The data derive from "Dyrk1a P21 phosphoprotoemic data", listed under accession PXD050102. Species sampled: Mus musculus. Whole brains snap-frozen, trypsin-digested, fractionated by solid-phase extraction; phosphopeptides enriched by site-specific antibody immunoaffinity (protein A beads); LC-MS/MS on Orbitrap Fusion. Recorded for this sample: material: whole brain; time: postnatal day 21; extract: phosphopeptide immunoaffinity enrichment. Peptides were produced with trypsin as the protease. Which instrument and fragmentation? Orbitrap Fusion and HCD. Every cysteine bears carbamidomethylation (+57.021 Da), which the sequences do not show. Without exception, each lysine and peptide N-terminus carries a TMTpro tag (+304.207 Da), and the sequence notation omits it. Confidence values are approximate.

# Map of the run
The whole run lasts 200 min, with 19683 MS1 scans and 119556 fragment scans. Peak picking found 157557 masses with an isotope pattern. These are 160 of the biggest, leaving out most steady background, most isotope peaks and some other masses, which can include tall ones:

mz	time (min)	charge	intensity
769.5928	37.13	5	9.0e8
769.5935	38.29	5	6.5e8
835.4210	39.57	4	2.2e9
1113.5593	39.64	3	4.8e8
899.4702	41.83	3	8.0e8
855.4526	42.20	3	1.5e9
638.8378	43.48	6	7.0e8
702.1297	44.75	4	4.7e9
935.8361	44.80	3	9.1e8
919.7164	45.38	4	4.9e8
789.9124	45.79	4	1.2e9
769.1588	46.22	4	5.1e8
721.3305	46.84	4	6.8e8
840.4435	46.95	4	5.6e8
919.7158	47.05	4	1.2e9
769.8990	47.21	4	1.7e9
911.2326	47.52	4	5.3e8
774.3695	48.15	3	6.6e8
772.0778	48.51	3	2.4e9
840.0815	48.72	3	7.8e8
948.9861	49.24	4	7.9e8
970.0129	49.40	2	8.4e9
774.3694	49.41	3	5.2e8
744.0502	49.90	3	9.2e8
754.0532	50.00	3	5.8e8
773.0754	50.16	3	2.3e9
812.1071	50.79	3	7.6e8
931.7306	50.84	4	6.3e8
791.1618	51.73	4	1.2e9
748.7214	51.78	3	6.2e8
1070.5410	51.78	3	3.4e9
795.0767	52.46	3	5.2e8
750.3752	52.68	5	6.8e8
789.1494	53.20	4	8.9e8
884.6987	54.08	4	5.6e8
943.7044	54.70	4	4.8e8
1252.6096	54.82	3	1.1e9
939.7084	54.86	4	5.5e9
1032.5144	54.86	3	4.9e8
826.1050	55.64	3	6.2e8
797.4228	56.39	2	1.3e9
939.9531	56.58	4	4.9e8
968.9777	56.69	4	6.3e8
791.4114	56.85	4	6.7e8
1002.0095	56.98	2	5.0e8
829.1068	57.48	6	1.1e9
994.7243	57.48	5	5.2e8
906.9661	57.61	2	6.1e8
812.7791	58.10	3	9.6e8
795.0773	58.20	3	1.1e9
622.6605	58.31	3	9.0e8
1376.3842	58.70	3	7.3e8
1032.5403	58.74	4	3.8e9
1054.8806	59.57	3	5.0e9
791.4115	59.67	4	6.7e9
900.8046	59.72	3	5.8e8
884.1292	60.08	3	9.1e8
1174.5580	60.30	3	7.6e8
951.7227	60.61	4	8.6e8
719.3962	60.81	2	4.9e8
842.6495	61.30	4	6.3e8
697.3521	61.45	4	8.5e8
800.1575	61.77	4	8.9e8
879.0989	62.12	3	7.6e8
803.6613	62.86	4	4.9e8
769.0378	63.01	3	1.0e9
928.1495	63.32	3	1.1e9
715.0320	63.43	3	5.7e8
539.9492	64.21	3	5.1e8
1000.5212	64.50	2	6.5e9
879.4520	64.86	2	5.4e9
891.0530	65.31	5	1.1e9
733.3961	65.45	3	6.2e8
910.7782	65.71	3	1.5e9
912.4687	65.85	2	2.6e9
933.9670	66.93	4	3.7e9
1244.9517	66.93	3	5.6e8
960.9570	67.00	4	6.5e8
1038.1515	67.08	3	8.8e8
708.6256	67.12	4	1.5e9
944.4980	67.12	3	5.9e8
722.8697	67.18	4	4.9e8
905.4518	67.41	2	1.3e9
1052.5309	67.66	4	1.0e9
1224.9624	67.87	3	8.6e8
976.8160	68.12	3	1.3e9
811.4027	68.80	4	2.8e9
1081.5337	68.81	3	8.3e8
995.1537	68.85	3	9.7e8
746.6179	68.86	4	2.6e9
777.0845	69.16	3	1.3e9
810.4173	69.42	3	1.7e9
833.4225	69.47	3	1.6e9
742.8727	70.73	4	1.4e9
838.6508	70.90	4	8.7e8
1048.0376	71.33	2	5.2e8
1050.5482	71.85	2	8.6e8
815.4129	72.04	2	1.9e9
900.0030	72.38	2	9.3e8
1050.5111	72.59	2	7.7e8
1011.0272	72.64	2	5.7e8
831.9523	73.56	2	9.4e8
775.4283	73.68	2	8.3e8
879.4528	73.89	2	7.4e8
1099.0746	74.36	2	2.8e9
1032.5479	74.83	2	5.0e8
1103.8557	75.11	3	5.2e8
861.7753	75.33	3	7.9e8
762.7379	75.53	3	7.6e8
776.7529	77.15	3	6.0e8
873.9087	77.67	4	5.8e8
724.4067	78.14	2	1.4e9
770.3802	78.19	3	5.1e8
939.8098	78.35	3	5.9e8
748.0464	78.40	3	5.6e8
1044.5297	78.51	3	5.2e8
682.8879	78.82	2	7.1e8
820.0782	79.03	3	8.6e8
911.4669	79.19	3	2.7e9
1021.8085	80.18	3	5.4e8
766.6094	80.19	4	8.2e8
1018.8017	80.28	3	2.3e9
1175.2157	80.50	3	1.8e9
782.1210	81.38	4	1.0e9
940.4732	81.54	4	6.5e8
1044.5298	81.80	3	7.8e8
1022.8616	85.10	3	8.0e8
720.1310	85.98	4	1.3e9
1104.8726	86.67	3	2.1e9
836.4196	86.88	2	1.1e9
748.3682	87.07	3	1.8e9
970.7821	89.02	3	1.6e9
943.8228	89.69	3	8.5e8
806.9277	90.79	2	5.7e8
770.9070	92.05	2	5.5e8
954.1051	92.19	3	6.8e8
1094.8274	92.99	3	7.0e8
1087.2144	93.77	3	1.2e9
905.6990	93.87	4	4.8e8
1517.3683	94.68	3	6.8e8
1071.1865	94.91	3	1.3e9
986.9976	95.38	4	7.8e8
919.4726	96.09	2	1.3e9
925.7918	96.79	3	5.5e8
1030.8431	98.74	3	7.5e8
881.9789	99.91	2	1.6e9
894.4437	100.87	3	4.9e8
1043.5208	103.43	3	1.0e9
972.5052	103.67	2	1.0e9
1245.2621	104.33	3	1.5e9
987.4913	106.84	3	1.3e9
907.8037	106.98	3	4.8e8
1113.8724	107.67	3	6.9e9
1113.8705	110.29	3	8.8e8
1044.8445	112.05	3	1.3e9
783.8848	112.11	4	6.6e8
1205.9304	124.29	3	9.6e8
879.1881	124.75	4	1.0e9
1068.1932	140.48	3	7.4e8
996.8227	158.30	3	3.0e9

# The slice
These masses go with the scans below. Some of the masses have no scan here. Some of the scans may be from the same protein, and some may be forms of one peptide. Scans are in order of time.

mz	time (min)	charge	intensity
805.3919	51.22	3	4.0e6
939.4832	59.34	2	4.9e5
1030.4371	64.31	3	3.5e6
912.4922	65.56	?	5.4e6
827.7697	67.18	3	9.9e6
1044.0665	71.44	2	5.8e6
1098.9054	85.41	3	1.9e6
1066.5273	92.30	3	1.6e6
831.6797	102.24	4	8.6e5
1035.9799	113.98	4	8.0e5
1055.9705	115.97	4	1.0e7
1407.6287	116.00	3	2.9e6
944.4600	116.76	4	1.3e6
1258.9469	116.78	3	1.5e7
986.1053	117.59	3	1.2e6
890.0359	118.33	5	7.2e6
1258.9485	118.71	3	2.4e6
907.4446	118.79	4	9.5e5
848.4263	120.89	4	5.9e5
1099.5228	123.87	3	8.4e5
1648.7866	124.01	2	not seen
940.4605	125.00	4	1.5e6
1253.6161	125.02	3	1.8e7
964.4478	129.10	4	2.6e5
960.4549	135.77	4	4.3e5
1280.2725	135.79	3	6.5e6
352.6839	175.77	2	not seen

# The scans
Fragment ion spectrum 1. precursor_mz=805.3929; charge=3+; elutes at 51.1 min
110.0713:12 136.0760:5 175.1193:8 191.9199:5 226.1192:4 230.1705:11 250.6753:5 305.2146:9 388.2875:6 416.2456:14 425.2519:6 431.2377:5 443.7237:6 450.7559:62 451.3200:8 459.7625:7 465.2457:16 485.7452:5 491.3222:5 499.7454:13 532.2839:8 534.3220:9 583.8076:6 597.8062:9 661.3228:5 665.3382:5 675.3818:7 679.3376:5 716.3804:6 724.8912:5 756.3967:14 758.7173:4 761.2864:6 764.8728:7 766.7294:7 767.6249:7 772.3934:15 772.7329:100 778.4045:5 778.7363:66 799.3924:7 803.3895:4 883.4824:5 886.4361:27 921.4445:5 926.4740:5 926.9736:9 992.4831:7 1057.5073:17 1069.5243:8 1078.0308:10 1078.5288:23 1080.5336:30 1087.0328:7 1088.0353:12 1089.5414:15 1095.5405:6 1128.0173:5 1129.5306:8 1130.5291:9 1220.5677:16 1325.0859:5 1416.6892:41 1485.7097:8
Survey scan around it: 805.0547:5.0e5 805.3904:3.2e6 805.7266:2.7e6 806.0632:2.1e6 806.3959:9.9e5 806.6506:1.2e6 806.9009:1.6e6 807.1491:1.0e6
Suggested sequence: CPLRS(+79.97)PVYGNPQETAQGR
P(correct): 0.99
Protein: Sorting nexin 25 (Snx25, E9Q1K0)
Interpreted peaks: 772.7329 -> parent-H3PO4+++, 450.7559 -> b5-H3PO4++, 1416.6892 -> y13+, 886.4361 -> y8+, 1057.5073 -> y10+, 465.2457 -> b1+, 1220.5677 -> y11+, 416.2456 -> b4++, 499.7454 -> b5++, 926.9736 -> y17-H3PO4++ isotope, 305.2146 -> tag ion, 597.8062 -> b7++, 532.2839 -> y5+, 1485.7097 -> y14-H3PO4+, 175.1193 -> y1+, 764.8728 -> b10++, 799.3924 -> parent-H2O+++, 675.3818 -> b3+, 443.7237 -> y8++, 1095.5405 -> b6+, 926.4740 -> y17-H3PO4++, 431.2377 -> y4+, 136.0760 -> imm Y, 679.3376 -> b8++, 661.3228 -> y6+, 226.1192 -> internal PQ

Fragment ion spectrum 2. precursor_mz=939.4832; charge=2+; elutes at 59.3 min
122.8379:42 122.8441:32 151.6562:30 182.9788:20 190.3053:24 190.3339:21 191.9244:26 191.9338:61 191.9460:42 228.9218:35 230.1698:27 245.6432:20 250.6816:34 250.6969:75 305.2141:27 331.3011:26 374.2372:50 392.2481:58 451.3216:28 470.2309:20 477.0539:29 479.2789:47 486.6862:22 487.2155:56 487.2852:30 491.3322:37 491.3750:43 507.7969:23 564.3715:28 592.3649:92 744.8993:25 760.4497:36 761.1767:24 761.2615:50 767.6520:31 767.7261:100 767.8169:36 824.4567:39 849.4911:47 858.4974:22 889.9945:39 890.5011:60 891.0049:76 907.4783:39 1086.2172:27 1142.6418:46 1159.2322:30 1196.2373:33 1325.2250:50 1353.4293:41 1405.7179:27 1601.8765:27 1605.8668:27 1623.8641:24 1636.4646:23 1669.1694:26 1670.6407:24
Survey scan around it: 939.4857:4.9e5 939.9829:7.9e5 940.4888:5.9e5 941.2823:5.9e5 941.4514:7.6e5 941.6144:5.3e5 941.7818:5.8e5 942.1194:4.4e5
Suggested sequence: SSLPPTS(+79.97)PM(+15.99)EK
P(correct): 0.90
Competing matches: SSLPPT(+79.97)SPM(+15.99)EK, probability 0.05
These differ only in where the modification sits.
Protein: NHS-like protein 2 (Nhsl2, B1AXH1)
Interpreted peaks for the first candidate: 592.3649 -> b3+, 891.0049 -> parent-H3PO4++ isotope, 890.5011 -> parent-H3PO4++, 392.2481 -> b1+, 479.2789 -> b2+, 824.4567 -> y4+, 451.3216 -> y1+, 564.3715 -> a3+, 305.2141 -> tag ion

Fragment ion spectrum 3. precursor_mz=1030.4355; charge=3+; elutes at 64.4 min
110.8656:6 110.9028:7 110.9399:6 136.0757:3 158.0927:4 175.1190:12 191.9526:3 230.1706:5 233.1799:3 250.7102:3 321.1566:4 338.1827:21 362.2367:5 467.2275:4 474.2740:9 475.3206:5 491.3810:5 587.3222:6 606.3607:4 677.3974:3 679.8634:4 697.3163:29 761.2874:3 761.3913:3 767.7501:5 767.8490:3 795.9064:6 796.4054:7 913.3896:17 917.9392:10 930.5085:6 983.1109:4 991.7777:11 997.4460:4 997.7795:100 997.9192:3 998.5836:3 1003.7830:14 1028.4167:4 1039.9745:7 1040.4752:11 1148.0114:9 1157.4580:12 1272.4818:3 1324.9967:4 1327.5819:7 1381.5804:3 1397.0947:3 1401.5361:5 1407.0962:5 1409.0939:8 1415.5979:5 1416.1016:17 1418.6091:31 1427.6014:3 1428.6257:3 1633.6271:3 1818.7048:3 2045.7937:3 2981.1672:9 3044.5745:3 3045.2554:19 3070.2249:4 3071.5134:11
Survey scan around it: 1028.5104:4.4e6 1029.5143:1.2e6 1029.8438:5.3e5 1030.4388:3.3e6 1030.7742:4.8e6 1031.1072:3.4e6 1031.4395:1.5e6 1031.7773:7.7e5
Suggested sequence: GLMAGGRPEGQYS(+79.97)EDEDTDTEEYR
P(correct): 0.99
Protein: Chaperone Ric-8A (Ric8a, Q3TIR3)
Interpreted peaks: 997.7795 -> parent-H3PO4+++, 697.3163 -> y5+, 338.1827 -> y2+, 913.3896 -> y7+, 1157.4580 -> y9+, 175.1190 -> y1+, 1040.4752 -> b17-H3PO4++ isotope, 917.9392 -> b15-H3PO4++, 474.2740 -> b7++, 1148.0114 -> b19-H3PO4++, 1039.9745 -> b17-H3PO4++, 1327.5819 -> b22-H3PO4++, 796.4054 -> b13-H3PO4++ isotope, 930.5085 -> b7-NH3+, 587.3222 -> b9++, 795.9064 -> b13-H3PO4++, 475.3206 -> b2+, 1401.5361 -> y11+, 362.2367 -> b1+, 679.8634 -> b11++, 467.2275 -> y3+, 606.3607 -> b3+, 321.1566 -> y2-NH3+, 1028.4167 -> y8+, 158.0927 -> y1-NH3+, 136.0757 -> imm Y, 1818.7048 -> y15-H3PO4+, 677.3974 -> b4+, 761.3913 -> b12++, 1633.6271 -> y13-H3PO4+, 1272.4818 -> y10+

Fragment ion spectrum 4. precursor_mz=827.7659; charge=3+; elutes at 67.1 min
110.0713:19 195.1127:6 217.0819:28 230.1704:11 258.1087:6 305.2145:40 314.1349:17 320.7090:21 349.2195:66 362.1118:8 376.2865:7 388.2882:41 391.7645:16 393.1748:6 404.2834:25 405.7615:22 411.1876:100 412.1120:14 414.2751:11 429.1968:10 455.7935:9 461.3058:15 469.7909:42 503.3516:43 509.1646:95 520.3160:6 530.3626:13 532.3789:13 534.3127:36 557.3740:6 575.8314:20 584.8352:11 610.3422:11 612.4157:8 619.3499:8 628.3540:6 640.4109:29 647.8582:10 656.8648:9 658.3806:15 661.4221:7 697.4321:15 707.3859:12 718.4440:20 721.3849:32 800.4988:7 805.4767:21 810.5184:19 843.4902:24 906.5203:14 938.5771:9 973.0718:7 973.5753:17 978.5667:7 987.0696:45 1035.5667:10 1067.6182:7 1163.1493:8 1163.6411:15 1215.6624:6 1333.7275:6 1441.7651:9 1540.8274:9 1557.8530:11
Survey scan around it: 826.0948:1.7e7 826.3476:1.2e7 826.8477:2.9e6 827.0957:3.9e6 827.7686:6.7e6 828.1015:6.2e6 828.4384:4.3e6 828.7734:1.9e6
Suggested sequence: VVHGLQETSGEVKPPS(+79.97)E
P(correct): 0.99
Protein: UPF0461 protein C5orf24 homolog (Q80X32)
Interpreted peaks: 411.1876 -> y4-H3PO4+, 509.1646 -> y4+, 349.2195 -> b4++, 987.0696 -> b13++, 503.3516 -> b2+, 469.7909 -> b6++, 305.2145 -> tag ion, 534.3127 -> b7++, 721.3849 -> b11++, 640.4109 -> b3+, 217.0819 -> y2-H3PO4+, 404.2834 -> b1+, 843.4902 -> y5-H3PO4+, 405.7615 -> b5++, 320.7090 -> b3++, 718.4440 -> internal GEVK, 575.8314 -> b8-H2O++, 810.5184 -> b5+, 110.0713 -> imm H, 314.1349 -> y3-H3PO4+, 697.4321 -> b4+, 412.1120 -> y3+, 530.3626 -> internal KP, 532.3789 -> internal VK, 584.8352 -> b8++, 647.8582 -> b10-H2O++, 1441.7651 -> b11+, 1540.8274 -> b12+, 938.5771 -> b6+, 656.8648 -> b10++, 612.4157 -> a3+, 362.1118 -> internal PPS(+79.97), 619.3499 -> b9-H2O++, 1067.6182 -> b7+, 661.4221 -> internal EVK, 376.2865 -> a1+, 195.1127 -> internal PP, 258.1087 -> internal QE, 628.3540 -> b9++, 1215.6624 -> y9-H3PO4+

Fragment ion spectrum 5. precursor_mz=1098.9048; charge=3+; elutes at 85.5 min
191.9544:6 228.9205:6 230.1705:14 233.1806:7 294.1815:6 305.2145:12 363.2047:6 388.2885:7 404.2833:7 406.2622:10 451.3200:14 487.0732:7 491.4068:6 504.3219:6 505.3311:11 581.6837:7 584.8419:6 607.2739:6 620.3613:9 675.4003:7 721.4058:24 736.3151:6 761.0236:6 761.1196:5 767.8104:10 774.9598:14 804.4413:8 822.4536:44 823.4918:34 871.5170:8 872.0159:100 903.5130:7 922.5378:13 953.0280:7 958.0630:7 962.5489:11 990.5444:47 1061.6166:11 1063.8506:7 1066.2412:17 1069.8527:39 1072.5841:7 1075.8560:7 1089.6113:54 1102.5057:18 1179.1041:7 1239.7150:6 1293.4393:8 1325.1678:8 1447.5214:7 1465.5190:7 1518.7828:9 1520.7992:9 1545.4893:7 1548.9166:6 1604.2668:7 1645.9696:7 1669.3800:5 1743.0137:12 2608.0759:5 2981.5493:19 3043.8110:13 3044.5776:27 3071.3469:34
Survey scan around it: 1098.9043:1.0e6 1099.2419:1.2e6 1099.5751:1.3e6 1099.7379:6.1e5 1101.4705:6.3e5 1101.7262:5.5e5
Suggested sequence: VGVDLDES(+79.97)LKEEPSSQQEANK
P(correct): 0.75
Competing matches: VGVDLDESLKEEPSS(+79.97)QQEANK, probability 0.05; VGVDLDESLKEEPS(+79.97)SQQEANK, probability 0.05
These differ only in where the modification sits.
Protein: Sodium/hydrogen exchanger 9 (Slc9a9, Q8BZ00)
Interpreted peaks for the first candidate: 1066.2412 -> parent-H3PO4+++, 451.3200 -> y1+, 305.2145 -> tag ion, 953.0280 -> b12-H3PO4++, 675.4003 -> b4+, 404.2833 -> b1+, 903.5130 -> b6+

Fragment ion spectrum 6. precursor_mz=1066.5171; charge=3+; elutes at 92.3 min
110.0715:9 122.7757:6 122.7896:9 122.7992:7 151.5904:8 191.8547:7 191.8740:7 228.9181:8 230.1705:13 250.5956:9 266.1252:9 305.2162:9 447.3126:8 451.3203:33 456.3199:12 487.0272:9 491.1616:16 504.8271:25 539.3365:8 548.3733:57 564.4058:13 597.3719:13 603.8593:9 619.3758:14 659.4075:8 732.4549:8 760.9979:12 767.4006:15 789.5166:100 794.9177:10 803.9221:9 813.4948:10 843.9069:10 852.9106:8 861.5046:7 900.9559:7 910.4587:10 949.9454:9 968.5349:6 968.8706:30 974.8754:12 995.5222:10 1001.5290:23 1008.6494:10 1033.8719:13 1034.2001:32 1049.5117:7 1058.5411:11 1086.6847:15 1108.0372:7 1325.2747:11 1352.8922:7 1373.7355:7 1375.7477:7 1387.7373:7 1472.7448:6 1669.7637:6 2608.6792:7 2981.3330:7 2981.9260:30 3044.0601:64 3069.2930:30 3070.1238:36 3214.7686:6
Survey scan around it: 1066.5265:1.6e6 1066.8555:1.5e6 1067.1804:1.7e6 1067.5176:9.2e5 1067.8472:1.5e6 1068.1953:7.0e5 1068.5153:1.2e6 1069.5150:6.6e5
Suggested sequence: TNVLEGDSMDQDVES(+79.97)PVAIHQPK
P(correct): 0.60
Competing matches: TNVLEGDS(+79.97)MDQDVESPVAIHQPK, probability 0.30
These differ only in where the modification sits.
Protein: G protein-activated inward rectifier potassium channel 2 (Kcnj6, P48542)
Interpreted peaks for the first candidate: 548.3733 -> y2+, 451.3203 -> y1+, 1034.2001 -> parent-H3PO4+++ isotope, 619.3758 -> b3+, 1033.8719 -> parent-H3PO4+++, 597.3719 -> y8++, 794.9177 -> y11++, 813.4948 -> y4+, 110.0715 -> imm H, 305.2162 -> tag ion, 659.4075 -> y3-NH3+, 732.4549 -> b4+, 861.5046 -> b5+, 1472.7448 -> y10-NH3+

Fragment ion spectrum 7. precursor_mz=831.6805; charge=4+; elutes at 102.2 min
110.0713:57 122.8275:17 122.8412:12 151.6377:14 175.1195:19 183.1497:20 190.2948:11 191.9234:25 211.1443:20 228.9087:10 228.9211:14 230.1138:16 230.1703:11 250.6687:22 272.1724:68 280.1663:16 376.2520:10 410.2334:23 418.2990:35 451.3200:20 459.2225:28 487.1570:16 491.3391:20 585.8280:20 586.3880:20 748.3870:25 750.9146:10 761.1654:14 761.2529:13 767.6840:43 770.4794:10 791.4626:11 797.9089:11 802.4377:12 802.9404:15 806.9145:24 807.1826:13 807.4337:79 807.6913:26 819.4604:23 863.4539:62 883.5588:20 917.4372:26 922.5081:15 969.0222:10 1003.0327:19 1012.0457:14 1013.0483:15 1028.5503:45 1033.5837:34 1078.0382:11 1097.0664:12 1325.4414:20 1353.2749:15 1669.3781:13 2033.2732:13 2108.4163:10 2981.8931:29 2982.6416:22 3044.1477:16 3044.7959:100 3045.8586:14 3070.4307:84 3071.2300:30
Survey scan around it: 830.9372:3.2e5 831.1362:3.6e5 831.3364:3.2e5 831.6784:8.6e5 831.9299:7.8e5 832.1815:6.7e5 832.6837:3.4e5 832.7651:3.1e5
Suggested sequence: ASTGLGLEHPDTELPLSLAAEPGPARS(+79.97)PR
P(correct): 0.90
Protein: SH2B adapter protein 3 (Sh2b3, O09039)
Interpreted peaks: 272.1724 -> y2+, 863.4539 -> b14++, 110.0713 -> imm H, 1028.5503 -> y20-H3PO4++, 1033.5837 -> b8+, 459.2225 -> y8++, 917.4372 -> y8+, 806.9145 -> b13++, 819.4604 -> y8-H3PO4+, 410.2334 -> y8-H3PO4++, 585.8280 -> b9++, 1003.0327 -> b17-H2O++, 175.1195 -> y1+, 922.5081 -> y18-H3PO4++, 1012.0457 -> b17++, 807.1826 -> parent-H3PO4++++, 1097.0664 -> y21-H3PO4++, 791.4626 -> b6+, 797.9089 -> b13-H2O++, 376.2520 -> b1+, 750.9146 -> y15-H3PO4++

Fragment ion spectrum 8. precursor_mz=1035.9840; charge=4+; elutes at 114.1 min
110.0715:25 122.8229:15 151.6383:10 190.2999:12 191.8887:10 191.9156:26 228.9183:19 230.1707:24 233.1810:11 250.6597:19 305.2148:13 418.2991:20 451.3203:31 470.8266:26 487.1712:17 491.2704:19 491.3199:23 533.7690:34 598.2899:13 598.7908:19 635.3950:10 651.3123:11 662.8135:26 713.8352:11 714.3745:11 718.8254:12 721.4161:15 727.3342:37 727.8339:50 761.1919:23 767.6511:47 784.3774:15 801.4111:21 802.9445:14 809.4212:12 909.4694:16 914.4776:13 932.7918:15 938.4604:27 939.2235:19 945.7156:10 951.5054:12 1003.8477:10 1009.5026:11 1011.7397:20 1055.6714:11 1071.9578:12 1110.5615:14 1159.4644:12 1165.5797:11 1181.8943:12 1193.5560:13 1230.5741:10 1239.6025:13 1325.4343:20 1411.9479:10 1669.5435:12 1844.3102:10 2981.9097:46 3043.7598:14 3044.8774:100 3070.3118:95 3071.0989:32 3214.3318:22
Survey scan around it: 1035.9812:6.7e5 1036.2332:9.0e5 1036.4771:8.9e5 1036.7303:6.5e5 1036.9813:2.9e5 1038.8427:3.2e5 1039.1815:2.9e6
Suggested sequence: DFFSHQEEEIEEDSDLS(+79.97)DYGDDVDGKK
P(correct): 0.75
Competing matches: DFFSHQEEEIEEDS(+79.97)DLSDYGDDVDGKK, probability 0.20
These differ only in where the modification sits.
Protein: Sorting nexin 25 (Snx25, E9Q1K0)
Interpreted peaks for the first candidate: 727.8339 -> b9++ isotope, 727.3342 -> b9++, 533.7690 -> b6++, 451.3203 -> y1+, 662.8135 -> b8++, 470.8266 -> y3++, 110.0715 -> imm H, 801.4111 -> b4+, 721.4161 -> y8++, 802.9445 -> y9++, 598.2899 -> b7++, 305.2148 -> tag ion, 951.5054 -> y12-H3PO4++, 718.8254 -> b9-NH3++, 714.3745 -> b3+, 1055.6714 -> y4+, 635.3950 -> y6++

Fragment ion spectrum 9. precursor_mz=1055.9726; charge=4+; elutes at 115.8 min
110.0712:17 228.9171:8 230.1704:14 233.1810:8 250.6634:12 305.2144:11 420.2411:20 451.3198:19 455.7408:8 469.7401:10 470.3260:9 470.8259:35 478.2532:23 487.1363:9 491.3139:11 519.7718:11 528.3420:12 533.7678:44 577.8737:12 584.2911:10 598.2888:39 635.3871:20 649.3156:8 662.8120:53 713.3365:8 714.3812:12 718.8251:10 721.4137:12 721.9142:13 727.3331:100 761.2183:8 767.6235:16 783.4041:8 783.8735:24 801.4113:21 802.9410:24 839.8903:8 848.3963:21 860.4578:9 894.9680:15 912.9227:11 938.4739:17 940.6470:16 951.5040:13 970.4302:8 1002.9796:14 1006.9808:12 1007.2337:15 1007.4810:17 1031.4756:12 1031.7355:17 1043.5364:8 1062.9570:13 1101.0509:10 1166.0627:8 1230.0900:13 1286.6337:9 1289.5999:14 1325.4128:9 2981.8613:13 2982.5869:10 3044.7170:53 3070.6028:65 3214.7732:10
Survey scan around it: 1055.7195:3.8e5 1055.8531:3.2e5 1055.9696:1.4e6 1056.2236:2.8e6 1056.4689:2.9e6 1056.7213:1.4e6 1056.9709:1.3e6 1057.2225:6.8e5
Suggested sequence: DFFSHQEEEIEEDS(+79.97)DLS(+79.97)DYGDDVDGKK
P(correct): 0.99
Protein: Sorting nexin 25 (Snx25, E9Q1K0)
Interpreted peaks: 727.3331 -> b9++, 662.8120 -> b8++, 533.7678 -> b6++, 598.2888 -> b7++, 470.8259 -> y3++, 802.9410 -> y9++, 783.8735 -> b10++, 848.3963 -> b11++, 801.4113 -> b4+, 420.2411 -> b1+, 635.3871 -> y6++, 451.3198 -> y1+, 938.4739 -> b5+, 110.0712 -> imm H, 1031.7355 -> parent-H3PO4++++ isotope, 940.6470 -> y3+, 894.9680 -> y11-H3PO4++, 951.5040 -> y12-H3PO4++, 721.9142 -> y8++ isotope, 577.8737 -> y5++, 1031.4756 -> parent-H3PO4++++, 721.4137 -> y8++, 714.3812 -> b3+, 528.3420 -> y4++, 305.2144 -> tag ion, 912.9227 -> b12++, 469.7401 -> b5++, 718.8251 -> b9-NH3++, 860.4578 -> y10++, 839.8903 -> b11-NH3++, 970.4302 -> b13++, 783.4041 -> b4-H2O+

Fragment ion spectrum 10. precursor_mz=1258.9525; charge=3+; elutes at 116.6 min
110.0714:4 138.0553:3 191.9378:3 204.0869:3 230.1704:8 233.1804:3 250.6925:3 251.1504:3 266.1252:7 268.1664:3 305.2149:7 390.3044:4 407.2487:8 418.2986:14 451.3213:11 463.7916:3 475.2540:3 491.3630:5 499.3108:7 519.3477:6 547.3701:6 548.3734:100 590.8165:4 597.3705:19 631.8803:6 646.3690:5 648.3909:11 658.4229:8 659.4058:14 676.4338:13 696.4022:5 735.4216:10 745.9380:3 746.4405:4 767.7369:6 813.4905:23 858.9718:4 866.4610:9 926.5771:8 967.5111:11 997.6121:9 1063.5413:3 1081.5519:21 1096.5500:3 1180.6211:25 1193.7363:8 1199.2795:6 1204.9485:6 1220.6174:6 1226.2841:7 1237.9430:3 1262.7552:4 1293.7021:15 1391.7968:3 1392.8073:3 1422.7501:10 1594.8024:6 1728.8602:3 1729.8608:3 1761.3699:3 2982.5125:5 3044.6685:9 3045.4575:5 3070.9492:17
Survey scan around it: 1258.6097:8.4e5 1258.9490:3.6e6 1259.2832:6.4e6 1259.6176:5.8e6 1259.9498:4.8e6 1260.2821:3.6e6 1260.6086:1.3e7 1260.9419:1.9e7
Suggested sequence: LTESMTNVLEGDSM(+15.99)DQDVES(+79.97)PVAIHQPK
P(correct): 0.99
Protein: G protein-activated inward rectifier potassium channel 2 (Kcnj6, P48542)
Interpreted peaks: 548.3734 -> y2+, 1180.6211 -> b8+, 813.4905 -> y4+, 1081.5519 -> b7+, 597.3705 -> y8++, 1293.7021 -> b9+, 418.2986 -> b1+, 659.4058 -> y3-NH3+, 676.4338 -> y3+, 648.3909 -> b3+, 967.5111 -> b6+, 451.3213 -> y1+, 1422.7501 -> b10+, 735.4216 -> b4+, 866.4610 -> b5+, 997.6121 -> y6+, 926.5771 -> y5+, 1193.7363 -> y8+, 407.2487 -> y4++, 658.4229 -> y3-H2O+, 499.3108 -> y6++, 266.1252 -> internal HQ, 1226.2841 -> parent-H3PO4+++, 305.2149 -> tag ion, 1594.8024 -> b12+, 631.8803 -> y9-H3PO4++, 519.3477 -> b2+, 696.4022 -> y10-H3PO4++, 646.3690 -> internal PVAIHQ, 110.0714 -> imm H, 1262.7552 -> y9-H3PO4+, 746.4405 -> y11-H3PO4++ isotope, 390.3044 -> a1+, 251.1504 -> internal IH, 745.9380 -> y11-H3PO4++, 1392.8073 -> y10-H3PO4+ isotope, 463.7916 -> y5++, 1391.7968 -> y10-H3PO4+, 1063.5413 -> b7-H2O+, 268.1664 -> internal PVA

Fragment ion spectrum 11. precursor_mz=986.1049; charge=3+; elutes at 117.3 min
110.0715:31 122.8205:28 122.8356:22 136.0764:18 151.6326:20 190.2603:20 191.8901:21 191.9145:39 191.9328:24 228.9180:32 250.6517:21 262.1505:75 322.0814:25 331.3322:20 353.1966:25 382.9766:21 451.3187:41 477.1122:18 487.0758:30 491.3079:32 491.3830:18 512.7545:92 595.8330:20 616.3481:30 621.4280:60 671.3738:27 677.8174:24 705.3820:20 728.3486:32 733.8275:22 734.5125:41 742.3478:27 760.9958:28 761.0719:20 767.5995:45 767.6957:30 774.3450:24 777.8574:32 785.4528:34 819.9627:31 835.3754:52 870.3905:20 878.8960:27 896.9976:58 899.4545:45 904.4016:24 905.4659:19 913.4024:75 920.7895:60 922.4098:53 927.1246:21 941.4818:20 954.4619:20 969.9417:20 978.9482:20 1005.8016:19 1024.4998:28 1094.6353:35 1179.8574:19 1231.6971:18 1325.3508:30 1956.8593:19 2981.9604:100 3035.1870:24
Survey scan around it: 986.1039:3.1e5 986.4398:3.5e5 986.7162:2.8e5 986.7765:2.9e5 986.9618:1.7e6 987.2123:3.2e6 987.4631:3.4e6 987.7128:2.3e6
Suggested sequence: not identified

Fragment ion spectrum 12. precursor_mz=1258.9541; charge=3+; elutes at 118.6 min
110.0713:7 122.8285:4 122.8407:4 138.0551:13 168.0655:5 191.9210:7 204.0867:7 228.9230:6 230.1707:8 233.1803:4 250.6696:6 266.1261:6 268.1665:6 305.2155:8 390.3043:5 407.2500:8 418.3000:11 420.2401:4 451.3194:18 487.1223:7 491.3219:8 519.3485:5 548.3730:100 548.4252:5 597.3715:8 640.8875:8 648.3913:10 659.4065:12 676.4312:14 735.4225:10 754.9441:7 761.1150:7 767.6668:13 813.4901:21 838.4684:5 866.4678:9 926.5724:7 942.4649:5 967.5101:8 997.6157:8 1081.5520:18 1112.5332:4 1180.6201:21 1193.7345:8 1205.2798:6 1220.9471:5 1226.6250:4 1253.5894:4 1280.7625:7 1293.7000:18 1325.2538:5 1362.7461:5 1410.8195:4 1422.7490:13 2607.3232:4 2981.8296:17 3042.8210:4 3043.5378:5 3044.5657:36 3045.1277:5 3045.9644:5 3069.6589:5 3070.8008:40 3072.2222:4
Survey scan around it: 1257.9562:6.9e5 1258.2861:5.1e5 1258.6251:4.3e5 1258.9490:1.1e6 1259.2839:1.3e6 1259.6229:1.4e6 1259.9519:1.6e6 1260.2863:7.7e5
The same precursor as scan 10, but 2 min later. A modification may sit on another residue here, which would move the fragments between the two sites. Shared peaks include that scan's y2+, y3+, y4+, y4++, y5+, y6+, y8+ and y8++.
Suggested sequence: LTESMTNVLEGDS(+79.97)M(+15.99)DQDVESPVAIHQPK
P(correct): 0.90
Protein: G protein-activated inward rectifier potassium channel 2 (Kcnj6, P48542)
Interpreted peaks: 548.3730 -> y2+, 813.4901 -> y4+, 1180.6201 -> b8+, 451.3194 -> y1+, 1293.7000 -> b9+, 1081.5520 -> b7+, 676.4312 -> y3+, 1422.7490 -> b10+, 659.4065 -> y3-NH3+, 418.3000 -> b1+, 735.4225 -> b4+, 648.3913 -> b3+, 866.4678 -> b5+, 967.5101 -> b6+, 305.2155 -> tag ion, 597.3715 -> y8++, 407.2500 -> y4++, 997.6157 -> y6+, 640.8875 -> y9++, 1193.7345 -> y8+, 1280.7625 -> y9+, 754.9441 -> y11++, 110.0713 -> imm H, 926.5724 -> y5+, 268.1665 -> internal PVA, 266.1261 -> internal HQ, 519.3485 -> b2+, 838.4684 -> a5+, 390.3043 -> a1+

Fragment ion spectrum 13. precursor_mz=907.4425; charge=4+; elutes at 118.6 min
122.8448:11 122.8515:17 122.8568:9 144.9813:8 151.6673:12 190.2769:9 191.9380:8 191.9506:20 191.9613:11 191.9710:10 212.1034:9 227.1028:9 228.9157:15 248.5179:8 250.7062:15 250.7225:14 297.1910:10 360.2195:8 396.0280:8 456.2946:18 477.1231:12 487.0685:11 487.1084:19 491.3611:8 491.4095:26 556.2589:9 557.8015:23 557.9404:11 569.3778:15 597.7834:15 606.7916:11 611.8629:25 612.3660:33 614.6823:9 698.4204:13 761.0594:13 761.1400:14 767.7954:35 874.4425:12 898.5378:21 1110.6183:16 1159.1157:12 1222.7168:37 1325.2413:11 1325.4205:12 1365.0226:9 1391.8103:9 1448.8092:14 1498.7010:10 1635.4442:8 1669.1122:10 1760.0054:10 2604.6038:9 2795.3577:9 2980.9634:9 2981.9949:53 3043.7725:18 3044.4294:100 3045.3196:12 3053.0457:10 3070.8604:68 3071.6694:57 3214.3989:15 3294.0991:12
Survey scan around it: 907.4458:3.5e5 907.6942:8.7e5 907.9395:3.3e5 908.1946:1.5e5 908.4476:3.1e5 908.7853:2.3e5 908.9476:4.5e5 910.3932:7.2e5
Suggested sequence: RS(+79.97)SGGGAATT(+79.97)PRHS(+79.97)PTLPEPGGLSLELPLAR
P(correct): 0.25
Competing matches: RSS(+79.97)GGGAATT(+79.97)PRHS(+79.97)PTLPEPGGLSLELPLAR, probability 0.20; RS(+79.97)S(+79.97)GGGAATTPRHS(+79.97)PTLPEPGGLSLELPLAR, probability 0.15; RS(+79.97)SGGGAAT(+79.97)TPRHS(+79.97)PTLPEPGGLSLELPLAR, probability 0.05; none of these, probability 0.35
These differ only in where the modification sits.
Protein: RNA-binding protein MEX3D (Mex3d, Q3UE17), if the peptide is right
Interpreted peaks for the first candidate: 1222.7168 -> y12+, 612.3660 -> y12++ isotope, 611.8629 -> y12++, 898.5378 -> y8+, 456.2946 -> y4+, 569.3778 -> y5+, 1448.8092 -> y14+, 698.4204 -> y6+, 1159.1157 -> y21++, 606.7916 -> b10-H3PO4++, 1760.0054 -> y17+

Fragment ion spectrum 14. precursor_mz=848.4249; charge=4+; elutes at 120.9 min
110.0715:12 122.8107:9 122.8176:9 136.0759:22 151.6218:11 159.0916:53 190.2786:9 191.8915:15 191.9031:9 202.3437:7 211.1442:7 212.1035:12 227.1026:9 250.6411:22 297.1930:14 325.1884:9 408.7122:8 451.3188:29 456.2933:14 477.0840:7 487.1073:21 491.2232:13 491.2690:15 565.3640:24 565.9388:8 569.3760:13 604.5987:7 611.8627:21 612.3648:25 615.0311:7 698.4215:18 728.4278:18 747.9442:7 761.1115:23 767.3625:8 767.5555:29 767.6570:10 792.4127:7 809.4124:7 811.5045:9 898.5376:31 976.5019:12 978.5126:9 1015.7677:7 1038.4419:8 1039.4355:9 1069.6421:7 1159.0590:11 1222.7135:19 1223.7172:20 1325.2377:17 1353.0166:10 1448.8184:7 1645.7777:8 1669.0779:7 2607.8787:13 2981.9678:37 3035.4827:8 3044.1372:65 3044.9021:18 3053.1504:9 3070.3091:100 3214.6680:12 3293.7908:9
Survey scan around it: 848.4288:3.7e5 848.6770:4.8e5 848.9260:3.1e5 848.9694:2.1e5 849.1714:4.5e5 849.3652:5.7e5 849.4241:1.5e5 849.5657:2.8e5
Suggested sequence: SSGGGAATT(+79.97)PRHS(+79.97)PTLPEPGGLSLELPLAR
P(correct): 0.55
Competing matches: SSGGGAAT(+79.97)TPRHS(+79.97)PTLPEPGGLSLELPLAR, probability 0.20; none of these, probability 0.25
These differ only in where the modification sits.
Protein: RNA-binding protein MEX3D (Mex3d, Q3UE17), if the peptide is right
Interpreted peaks for the first candidate: 898.5376 -> y8+, 612.3648 -> y12++ isotope, 611.8627 -> y12++, 1223.7172 -> y12+ isotope, 1222.7135 -> y12+, 698.4215 -> y6+, 456.2933 -> y4+, 569.3760 -> y5+, 976.5019 -> b9-H3PO4+, 110.0715 -> imm H, 811.5045 -> y7+, 767.3625 -> b13-H3PO4++, 1448.8184 -> y14+, 792.4127 -> b7+

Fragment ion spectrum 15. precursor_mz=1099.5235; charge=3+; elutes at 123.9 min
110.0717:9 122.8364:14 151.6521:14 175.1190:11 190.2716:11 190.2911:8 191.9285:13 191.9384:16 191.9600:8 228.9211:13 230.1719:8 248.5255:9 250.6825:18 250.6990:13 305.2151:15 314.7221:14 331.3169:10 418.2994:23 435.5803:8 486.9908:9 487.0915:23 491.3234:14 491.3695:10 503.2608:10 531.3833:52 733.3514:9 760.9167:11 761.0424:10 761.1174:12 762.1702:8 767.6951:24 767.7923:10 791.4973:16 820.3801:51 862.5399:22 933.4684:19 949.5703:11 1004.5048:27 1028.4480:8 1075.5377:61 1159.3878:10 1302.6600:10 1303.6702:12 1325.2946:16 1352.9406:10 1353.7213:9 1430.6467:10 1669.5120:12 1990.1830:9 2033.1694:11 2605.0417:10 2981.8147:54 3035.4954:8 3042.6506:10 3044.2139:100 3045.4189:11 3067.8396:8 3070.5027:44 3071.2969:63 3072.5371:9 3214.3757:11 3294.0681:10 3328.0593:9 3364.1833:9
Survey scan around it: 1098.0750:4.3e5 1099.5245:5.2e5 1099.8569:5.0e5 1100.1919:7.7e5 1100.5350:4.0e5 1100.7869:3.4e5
Suggested sequence: ILPYASTSSEGS(+79.97)NSTDNIAALSTEQEAR
P(correct): 0.35
Competing matches: ILPYASTSSEGSNS(+79.97)TDNIAALSTEQEAR, probability 0.25; ILPYASTSSEGSNST(+79.97)DNIAALSTEQEAR, probability 0.15; ILPYAST(+79.97)SSEGSNSTDNIAALSTEQEAR, probability 0.10; none of these, probability 0.15
These differ only in where the modification sits.
Protein: NHS-like protein 2 (Nhsl2, B1AXH1)
Interpreted peaks for the first candidate: 1075.5377 -> y10+, 531.3833 -> b2+, 820.3801 -> y7+, 1004.5048 -> y9+, 418.2994 -> b1+, 862.5399 -> b5+, 933.4684 -> y8+, 791.4973 -> b4+, 305.2151 -> tag ion, 1303.6702 -> y12+ isotope, 175.1190 -> y1+, 949.5703 -> b6+, 503.2608 -> y4+, 1302.6600 -> y12+, 1353.7213 -> b10+, 733.3514 -> y6+

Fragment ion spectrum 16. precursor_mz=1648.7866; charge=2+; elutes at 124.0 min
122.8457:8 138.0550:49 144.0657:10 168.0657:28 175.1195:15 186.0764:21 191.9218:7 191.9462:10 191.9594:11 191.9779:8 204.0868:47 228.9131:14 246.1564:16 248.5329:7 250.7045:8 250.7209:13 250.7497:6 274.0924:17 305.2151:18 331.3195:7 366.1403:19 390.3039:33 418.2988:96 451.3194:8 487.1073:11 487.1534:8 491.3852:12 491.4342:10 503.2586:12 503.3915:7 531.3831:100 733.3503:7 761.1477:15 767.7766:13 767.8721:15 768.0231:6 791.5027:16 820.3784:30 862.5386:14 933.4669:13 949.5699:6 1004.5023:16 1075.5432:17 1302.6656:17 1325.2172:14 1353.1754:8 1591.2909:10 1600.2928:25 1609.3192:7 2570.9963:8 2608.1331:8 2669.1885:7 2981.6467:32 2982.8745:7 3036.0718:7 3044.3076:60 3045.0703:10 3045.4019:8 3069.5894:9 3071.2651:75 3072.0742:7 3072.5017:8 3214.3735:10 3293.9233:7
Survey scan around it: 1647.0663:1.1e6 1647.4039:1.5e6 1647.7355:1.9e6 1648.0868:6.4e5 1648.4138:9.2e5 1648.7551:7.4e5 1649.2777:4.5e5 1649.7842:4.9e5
Suggested sequence: ILPYAST(+79.97)SSEGSNSTDNIAALSTEQEAR
P(correct): 0.25
Competing matches: ILPYASTS(+79.97)SEGSNSTDNIAALSTEQEAR, probability 0.25; ILPYASTSS(+79.97)EGSNSTDNIAALSTEQEAR, probability 0.20; ILPYASTSSEGS(+79.97)NSTDNIAALSTEQEAR, probability 0.15; none of these, probability 0.15
These differ only in where the modification sits.
Protein: NHS-like protein 2 (Nhsl2, B1AXH1)
Interpreted peaks for the first candidate: 531.3831 -> b2+, 418.2988 -> b1+, 390.3039 -> a1+, 820.3784 -> y7+, 305.2151 -> tag ion, 1302.6656 -> y12+, 1075.5432 -> y10+, 1004.5023 -> y9+, 791.5027 -> b4+, 246.1564 -> y2+, 175.1195 -> y1+, 862.5386 -> b5+, 933.4669 -> y8+, 503.2586 -> y4+, 733.3503 -> y6+, 503.3915 -> a2+, 949.5699 -> b6+

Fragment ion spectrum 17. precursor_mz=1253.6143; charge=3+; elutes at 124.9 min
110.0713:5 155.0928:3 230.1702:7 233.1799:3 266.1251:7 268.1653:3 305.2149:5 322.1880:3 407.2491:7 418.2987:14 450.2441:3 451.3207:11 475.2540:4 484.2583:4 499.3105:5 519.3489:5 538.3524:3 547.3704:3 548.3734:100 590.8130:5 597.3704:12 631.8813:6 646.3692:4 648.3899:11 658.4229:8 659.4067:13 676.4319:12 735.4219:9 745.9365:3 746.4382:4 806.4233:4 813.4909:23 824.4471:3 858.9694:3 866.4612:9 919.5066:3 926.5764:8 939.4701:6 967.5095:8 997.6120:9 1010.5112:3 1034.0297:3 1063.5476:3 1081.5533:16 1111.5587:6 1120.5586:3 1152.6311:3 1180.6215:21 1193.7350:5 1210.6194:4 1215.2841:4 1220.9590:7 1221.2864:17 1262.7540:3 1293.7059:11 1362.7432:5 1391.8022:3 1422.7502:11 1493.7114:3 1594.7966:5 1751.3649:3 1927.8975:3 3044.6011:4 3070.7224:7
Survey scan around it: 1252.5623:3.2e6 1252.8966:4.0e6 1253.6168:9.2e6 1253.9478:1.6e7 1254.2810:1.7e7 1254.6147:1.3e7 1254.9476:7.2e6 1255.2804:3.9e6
Against scan 10, the neutral mass is about 16.01 Da lighter. Recurring here: scan 10's y3+, y4+, y4++, y5+, y6+, y6++, y8+ and y8++.
Suggested sequence: LTESMTNVLEGDSMDQDVES(+79.97)PVAIHQPK
P(correct): 0.99
Protein: G protein-activated inward rectifier potassium channel 2 (Kcnj6, P48542)
Interpreted peaks: 548.3734 -> y2+, 813.4909 -> y4+, 1180.6215 -> b8+, 1221.2864 -> parent-H3PO4+++ isotope, 1081.5533 -> b7+, 418.2987 -> b1+, 659.4067 -> y3-NH3+, 597.3704 -> y8++, 676.4319 -> y3+, 1293.7059 -> b9+, 451.3207 -> y1+, 1422.7502 -> b10+, 648.3899 -> b3+, 866.4612 -> b5+, 997.6120 -> y6+, 735.4219 -> b4+, 967.5095 -> b6+, 658.4229 -> y3-H2O+, 926.5764 -> y5+, 266.1251 -> internal HQ, 407.2491 -> y4++, 1220.9590 -> parent-H3PO4+++, 631.8813 -> y9-H3PO4++, 1594.7966 -> b12+, 110.0713 -> imm H, 305.2149 -> tag ion, 1193.7350 -> y8+, 519.3489 -> b2+, 499.3105 -> y6++, 746.4382 -> y11-H3PO4++ isotope, 646.3692 -> internal PVAIHQ, 1391.8022 -> y10-H3PO4+, 1063.5476 -> b7-H2O+, 268.1653 -> internal PVA, 745.9365 -> y11-H3PO4++, 322.1880 -> internal AIH, 1927.8975 -> b15+, 1152.6311 -> a8+, 1262.7540 -> y9-H3PO4+, 1034.0297 -> y16-H3PO4++, 450.2441 -> internal AIHQ

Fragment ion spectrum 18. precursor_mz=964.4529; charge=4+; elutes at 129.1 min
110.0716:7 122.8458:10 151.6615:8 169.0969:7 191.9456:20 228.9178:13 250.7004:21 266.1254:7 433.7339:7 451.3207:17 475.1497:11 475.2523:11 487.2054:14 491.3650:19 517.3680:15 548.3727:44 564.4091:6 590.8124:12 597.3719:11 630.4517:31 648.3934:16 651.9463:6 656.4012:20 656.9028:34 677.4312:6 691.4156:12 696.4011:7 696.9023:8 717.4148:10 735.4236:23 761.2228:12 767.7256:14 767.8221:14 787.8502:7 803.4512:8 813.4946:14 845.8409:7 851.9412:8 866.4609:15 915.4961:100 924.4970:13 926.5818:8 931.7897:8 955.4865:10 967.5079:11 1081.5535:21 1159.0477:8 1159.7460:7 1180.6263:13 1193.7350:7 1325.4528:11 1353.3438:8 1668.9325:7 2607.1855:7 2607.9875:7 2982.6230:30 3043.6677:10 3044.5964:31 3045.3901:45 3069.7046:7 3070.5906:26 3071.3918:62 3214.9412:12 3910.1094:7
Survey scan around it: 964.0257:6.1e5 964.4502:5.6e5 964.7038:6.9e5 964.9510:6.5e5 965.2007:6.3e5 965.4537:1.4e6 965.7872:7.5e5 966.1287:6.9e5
Relative to scan 12, the neutral mass is about 79.94 Da heavier. Recurring here: scan 12's b7+, b8+, y1+, y2+, y4+, y5+, y8+ and y8++.
Suggested sequence: LTESMTNVLEGDS(+79.97)M(+15.99)DQDVES(+79.97)PVAIHQPK
P(correct): 0.90
Protein: G protein-activated inward rectifier potassium channel 2 (Kcnj6, P48542)
Interpreted peaks: 548.3727 -> y2+, 735.4236 -> b4+, 1081.5535 -> b7+, 451.3207 -> y1+, 648.3934 -> b3+, 866.4609 -> b5+, 813.4946 -> y4+, 1180.6263 -> b8+, 967.5079 -> b6+, 597.3719 -> y8++, 717.4148 -> b4-H2O+, 926.5818 -> y5+, 803.4512 -> y12-H3PO4++, 696.9023 -> y10-H3PO4++ isotope, 1193.7350 -> y8+, 696.4011 -> y10-H3PO4++, 110.0716 -> imm H

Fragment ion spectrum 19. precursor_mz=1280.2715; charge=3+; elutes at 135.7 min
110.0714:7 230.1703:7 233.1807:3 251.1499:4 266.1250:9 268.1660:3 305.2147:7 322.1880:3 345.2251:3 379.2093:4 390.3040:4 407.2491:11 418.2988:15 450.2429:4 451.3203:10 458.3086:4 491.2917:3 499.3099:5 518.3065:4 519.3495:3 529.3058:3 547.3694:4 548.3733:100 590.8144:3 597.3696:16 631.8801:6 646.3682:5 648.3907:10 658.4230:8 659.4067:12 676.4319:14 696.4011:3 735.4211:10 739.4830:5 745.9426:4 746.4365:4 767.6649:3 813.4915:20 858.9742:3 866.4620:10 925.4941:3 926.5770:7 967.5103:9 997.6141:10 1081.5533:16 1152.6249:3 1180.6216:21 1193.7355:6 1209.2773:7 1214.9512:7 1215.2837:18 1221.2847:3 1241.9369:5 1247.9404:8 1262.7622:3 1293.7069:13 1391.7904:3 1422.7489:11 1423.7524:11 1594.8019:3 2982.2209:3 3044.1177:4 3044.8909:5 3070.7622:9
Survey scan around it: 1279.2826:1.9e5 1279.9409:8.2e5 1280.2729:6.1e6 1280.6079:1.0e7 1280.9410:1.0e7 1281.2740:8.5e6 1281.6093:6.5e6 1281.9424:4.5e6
Relative to scan 17, the neutral mass is about 79.97 Da heavier. The peaks in common include scan 17's y3+, y4+, y4++, y5+, y6+, y6++, y8+ and y8++.
Suggested sequence: LTESMTNVLEGDS(+79.97)MDQDVES(+79.97)PVAIHQPK
P(correct): 0.99
Protein: G protein-activated inward rectifier potassium channel 2 (Kcnj6, P48542)
Interpreted peaks: 548.3733 -> y2+, 1180.6216 -> b8+, 813.4915 -> y4+, 597.3696 -> y8++, 1081.5533 -> b7+, 418.2988 -> b1+, 676.4319 -> y3+, 1293.7069 -> b9+, 659.4067 -> y3-NH3+, 407.2491 -> y4++, 1423.7524 -> b10+ isotope, 1422.7489 -> b10+, 648.3907 -> b3+, 997.6141 -> y6+, 735.4211 -> b4+, 866.4620 -> b5+, 451.3203 -> y1+, 266.1250 -> internal HQ, 967.5103 -> b6+, 658.4230 -> y3-H2O+, 926.5770 -> y5+, 305.2147 -> tag ion, 110.0714 -> imm H, 1193.7355 -> y8+, 631.8801 -> y9-H3PO4++, 499.3099 -> y6++, 646.3682 -> internal PVAIHQ, 390.3040 -> a1+, 745.9426 -> y11-H3PO4++, 251.1499 -> internal IH, 450.2429 -> internal AIHQ, 379.2093 -> internal IHQ, 518.3065 -> internal PVAIH, 696.4011 -> y10-H3PO4++, 519.3495 -> b2+, 1594.8019 -> b12+, 322.1880 -> internal AIH, 268.1660 -> internal PVA, 1262.7622 -> y9-H3PO4+, 1391.7904 -> y10-H3PO4+, 1152.6249 -> a8+

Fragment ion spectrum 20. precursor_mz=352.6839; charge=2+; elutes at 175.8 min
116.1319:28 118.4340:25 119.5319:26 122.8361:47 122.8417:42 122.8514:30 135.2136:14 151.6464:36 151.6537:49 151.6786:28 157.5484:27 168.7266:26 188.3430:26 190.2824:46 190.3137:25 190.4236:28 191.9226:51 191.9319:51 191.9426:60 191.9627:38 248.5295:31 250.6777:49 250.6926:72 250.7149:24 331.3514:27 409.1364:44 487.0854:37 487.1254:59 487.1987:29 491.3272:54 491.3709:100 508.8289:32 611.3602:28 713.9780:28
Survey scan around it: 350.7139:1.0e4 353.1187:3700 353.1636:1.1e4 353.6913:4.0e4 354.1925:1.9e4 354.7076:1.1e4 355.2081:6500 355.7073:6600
Suggested sequence: unknown

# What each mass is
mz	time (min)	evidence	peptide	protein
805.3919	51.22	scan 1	CPLRS(+79.97)PVYGNPQETAQGR	Snx25
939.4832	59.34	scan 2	SSLPPTS(+79.97)PM(+15.99)EK (site uncertain)	Nhsl2
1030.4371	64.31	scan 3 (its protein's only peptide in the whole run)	GLMAGGRPEGQYS(+79.97)EDEDTDTEEYR	Ric8a (rests on one peptide)
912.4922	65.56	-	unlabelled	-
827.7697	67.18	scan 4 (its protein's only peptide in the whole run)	VVHGLQETSGEVKPPS(+79.97)E	UPF0461 protein C5orf24 homolog (Q80X32) (rests on one peptide)
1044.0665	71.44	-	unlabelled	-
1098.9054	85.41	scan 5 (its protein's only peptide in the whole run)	VGVDLDES(+79.97)LKEEPSSQQEANK (site uncertain)	Slc9a9 (rests on one peptide)
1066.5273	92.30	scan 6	TNVLEGDSMDQDVES(+79.97)PVAIHQPK (site uncertain)	Kcnj6
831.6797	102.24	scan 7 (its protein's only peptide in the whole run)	ASTGLGLEHPDTELPLSLAAEPGPARS(+79.97)PR	Sh2b3 (rests on one peptide)
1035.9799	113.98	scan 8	DFFSHQEEEIEEDSDLS(+79.97)DYGDDVDGKK (site uncertain)	Snx25
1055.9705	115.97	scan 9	DFFSHQEEEIEEDS(+79.97)DLS(+79.97)DYGDDVDGKK	Snx25
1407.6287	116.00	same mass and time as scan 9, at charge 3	DFFSHQEEEIEEDS(+79.97)DLS(+79.97)DYGDDVDGKK	Snx25
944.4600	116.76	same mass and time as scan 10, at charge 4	LTESMTNVLEGDSM(+15.99)DQDVES(+79.97)PVAIHQPK	Kcnj6
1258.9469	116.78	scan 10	LTESMTNVLEGDSM(+15.99)DQDVES(+79.97)PVAIHQPK	Kcnj6
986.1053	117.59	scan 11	unlabelled	-
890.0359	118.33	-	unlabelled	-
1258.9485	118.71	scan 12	LTESMTNVLEGDS(+79.97)M(+15.99)DQDVESPVAIHQPK	Kcnj6
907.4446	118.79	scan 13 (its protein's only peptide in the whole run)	RS(+79.97)SGGGAATT(+79.97)PRHS(+79.97)PTLPEPGGLSLELPLAR (only a guess)	Mex3d, if the peptide is right (rests on one peptide)
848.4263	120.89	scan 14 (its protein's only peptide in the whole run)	SSGGGAATT(+79.97)PRHS(+79.97)PTLPEPGGLSLELPLAR (uncertain)	Mex3d, if the peptide is right (rests on one peptide)
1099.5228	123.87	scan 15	ILPYASTSSEGS(+79.97)NSTDNIAALSTEQEAR (site uncertain)	Nhsl2
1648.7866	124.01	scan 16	ILPYAST(+79.97)SSEGSNSTDNIAALSTEQEAR (site uncertain)	Nhsl2
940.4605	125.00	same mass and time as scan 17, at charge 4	LTESMTNVLEGDSMDQDVES(+79.97)PVAIHQPK	Kcnj6
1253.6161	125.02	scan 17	LTESMTNVLEGDSMDQDVES(+79.97)PVAIHQPK	Kcnj6
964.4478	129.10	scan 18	LTESMTNVLEGDS(+79.97)M(+15.99)DQDVES(+79.97)PVAIHQPK	Kcnj6
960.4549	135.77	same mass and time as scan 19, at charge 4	LTESMTNVLEGDS(+79.97)MDQDVES(+79.97)PVAIHQPK	Kcnj6
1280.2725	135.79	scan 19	LTESMTNVLEGDS(+79.97)MDQDVES(+79.97)PVAIHQPK	Kcnj6
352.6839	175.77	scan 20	unlabelled	-

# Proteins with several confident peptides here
- Scans 1, 8 and 9: 2 peptides of Sorting nexin 25 (Snx25, E9Q1K0). These scans cover residues 122-139 and 798-824 of its 986 residues.
- Scans 2, 15 and 16: 2 peptides of NHS-like protein 2 (Nhsl2, B1AXH1). These scans cover residues 522-549 and 752-762 of its 1219 residues.
- Scans 6, 10, 12, 17, 18 and 19: 2 peptides of G protein-activated inward rectifier potassium channel 2 (Kcnj6, P48542). These scans cover residues 6-33 of its 425 residues.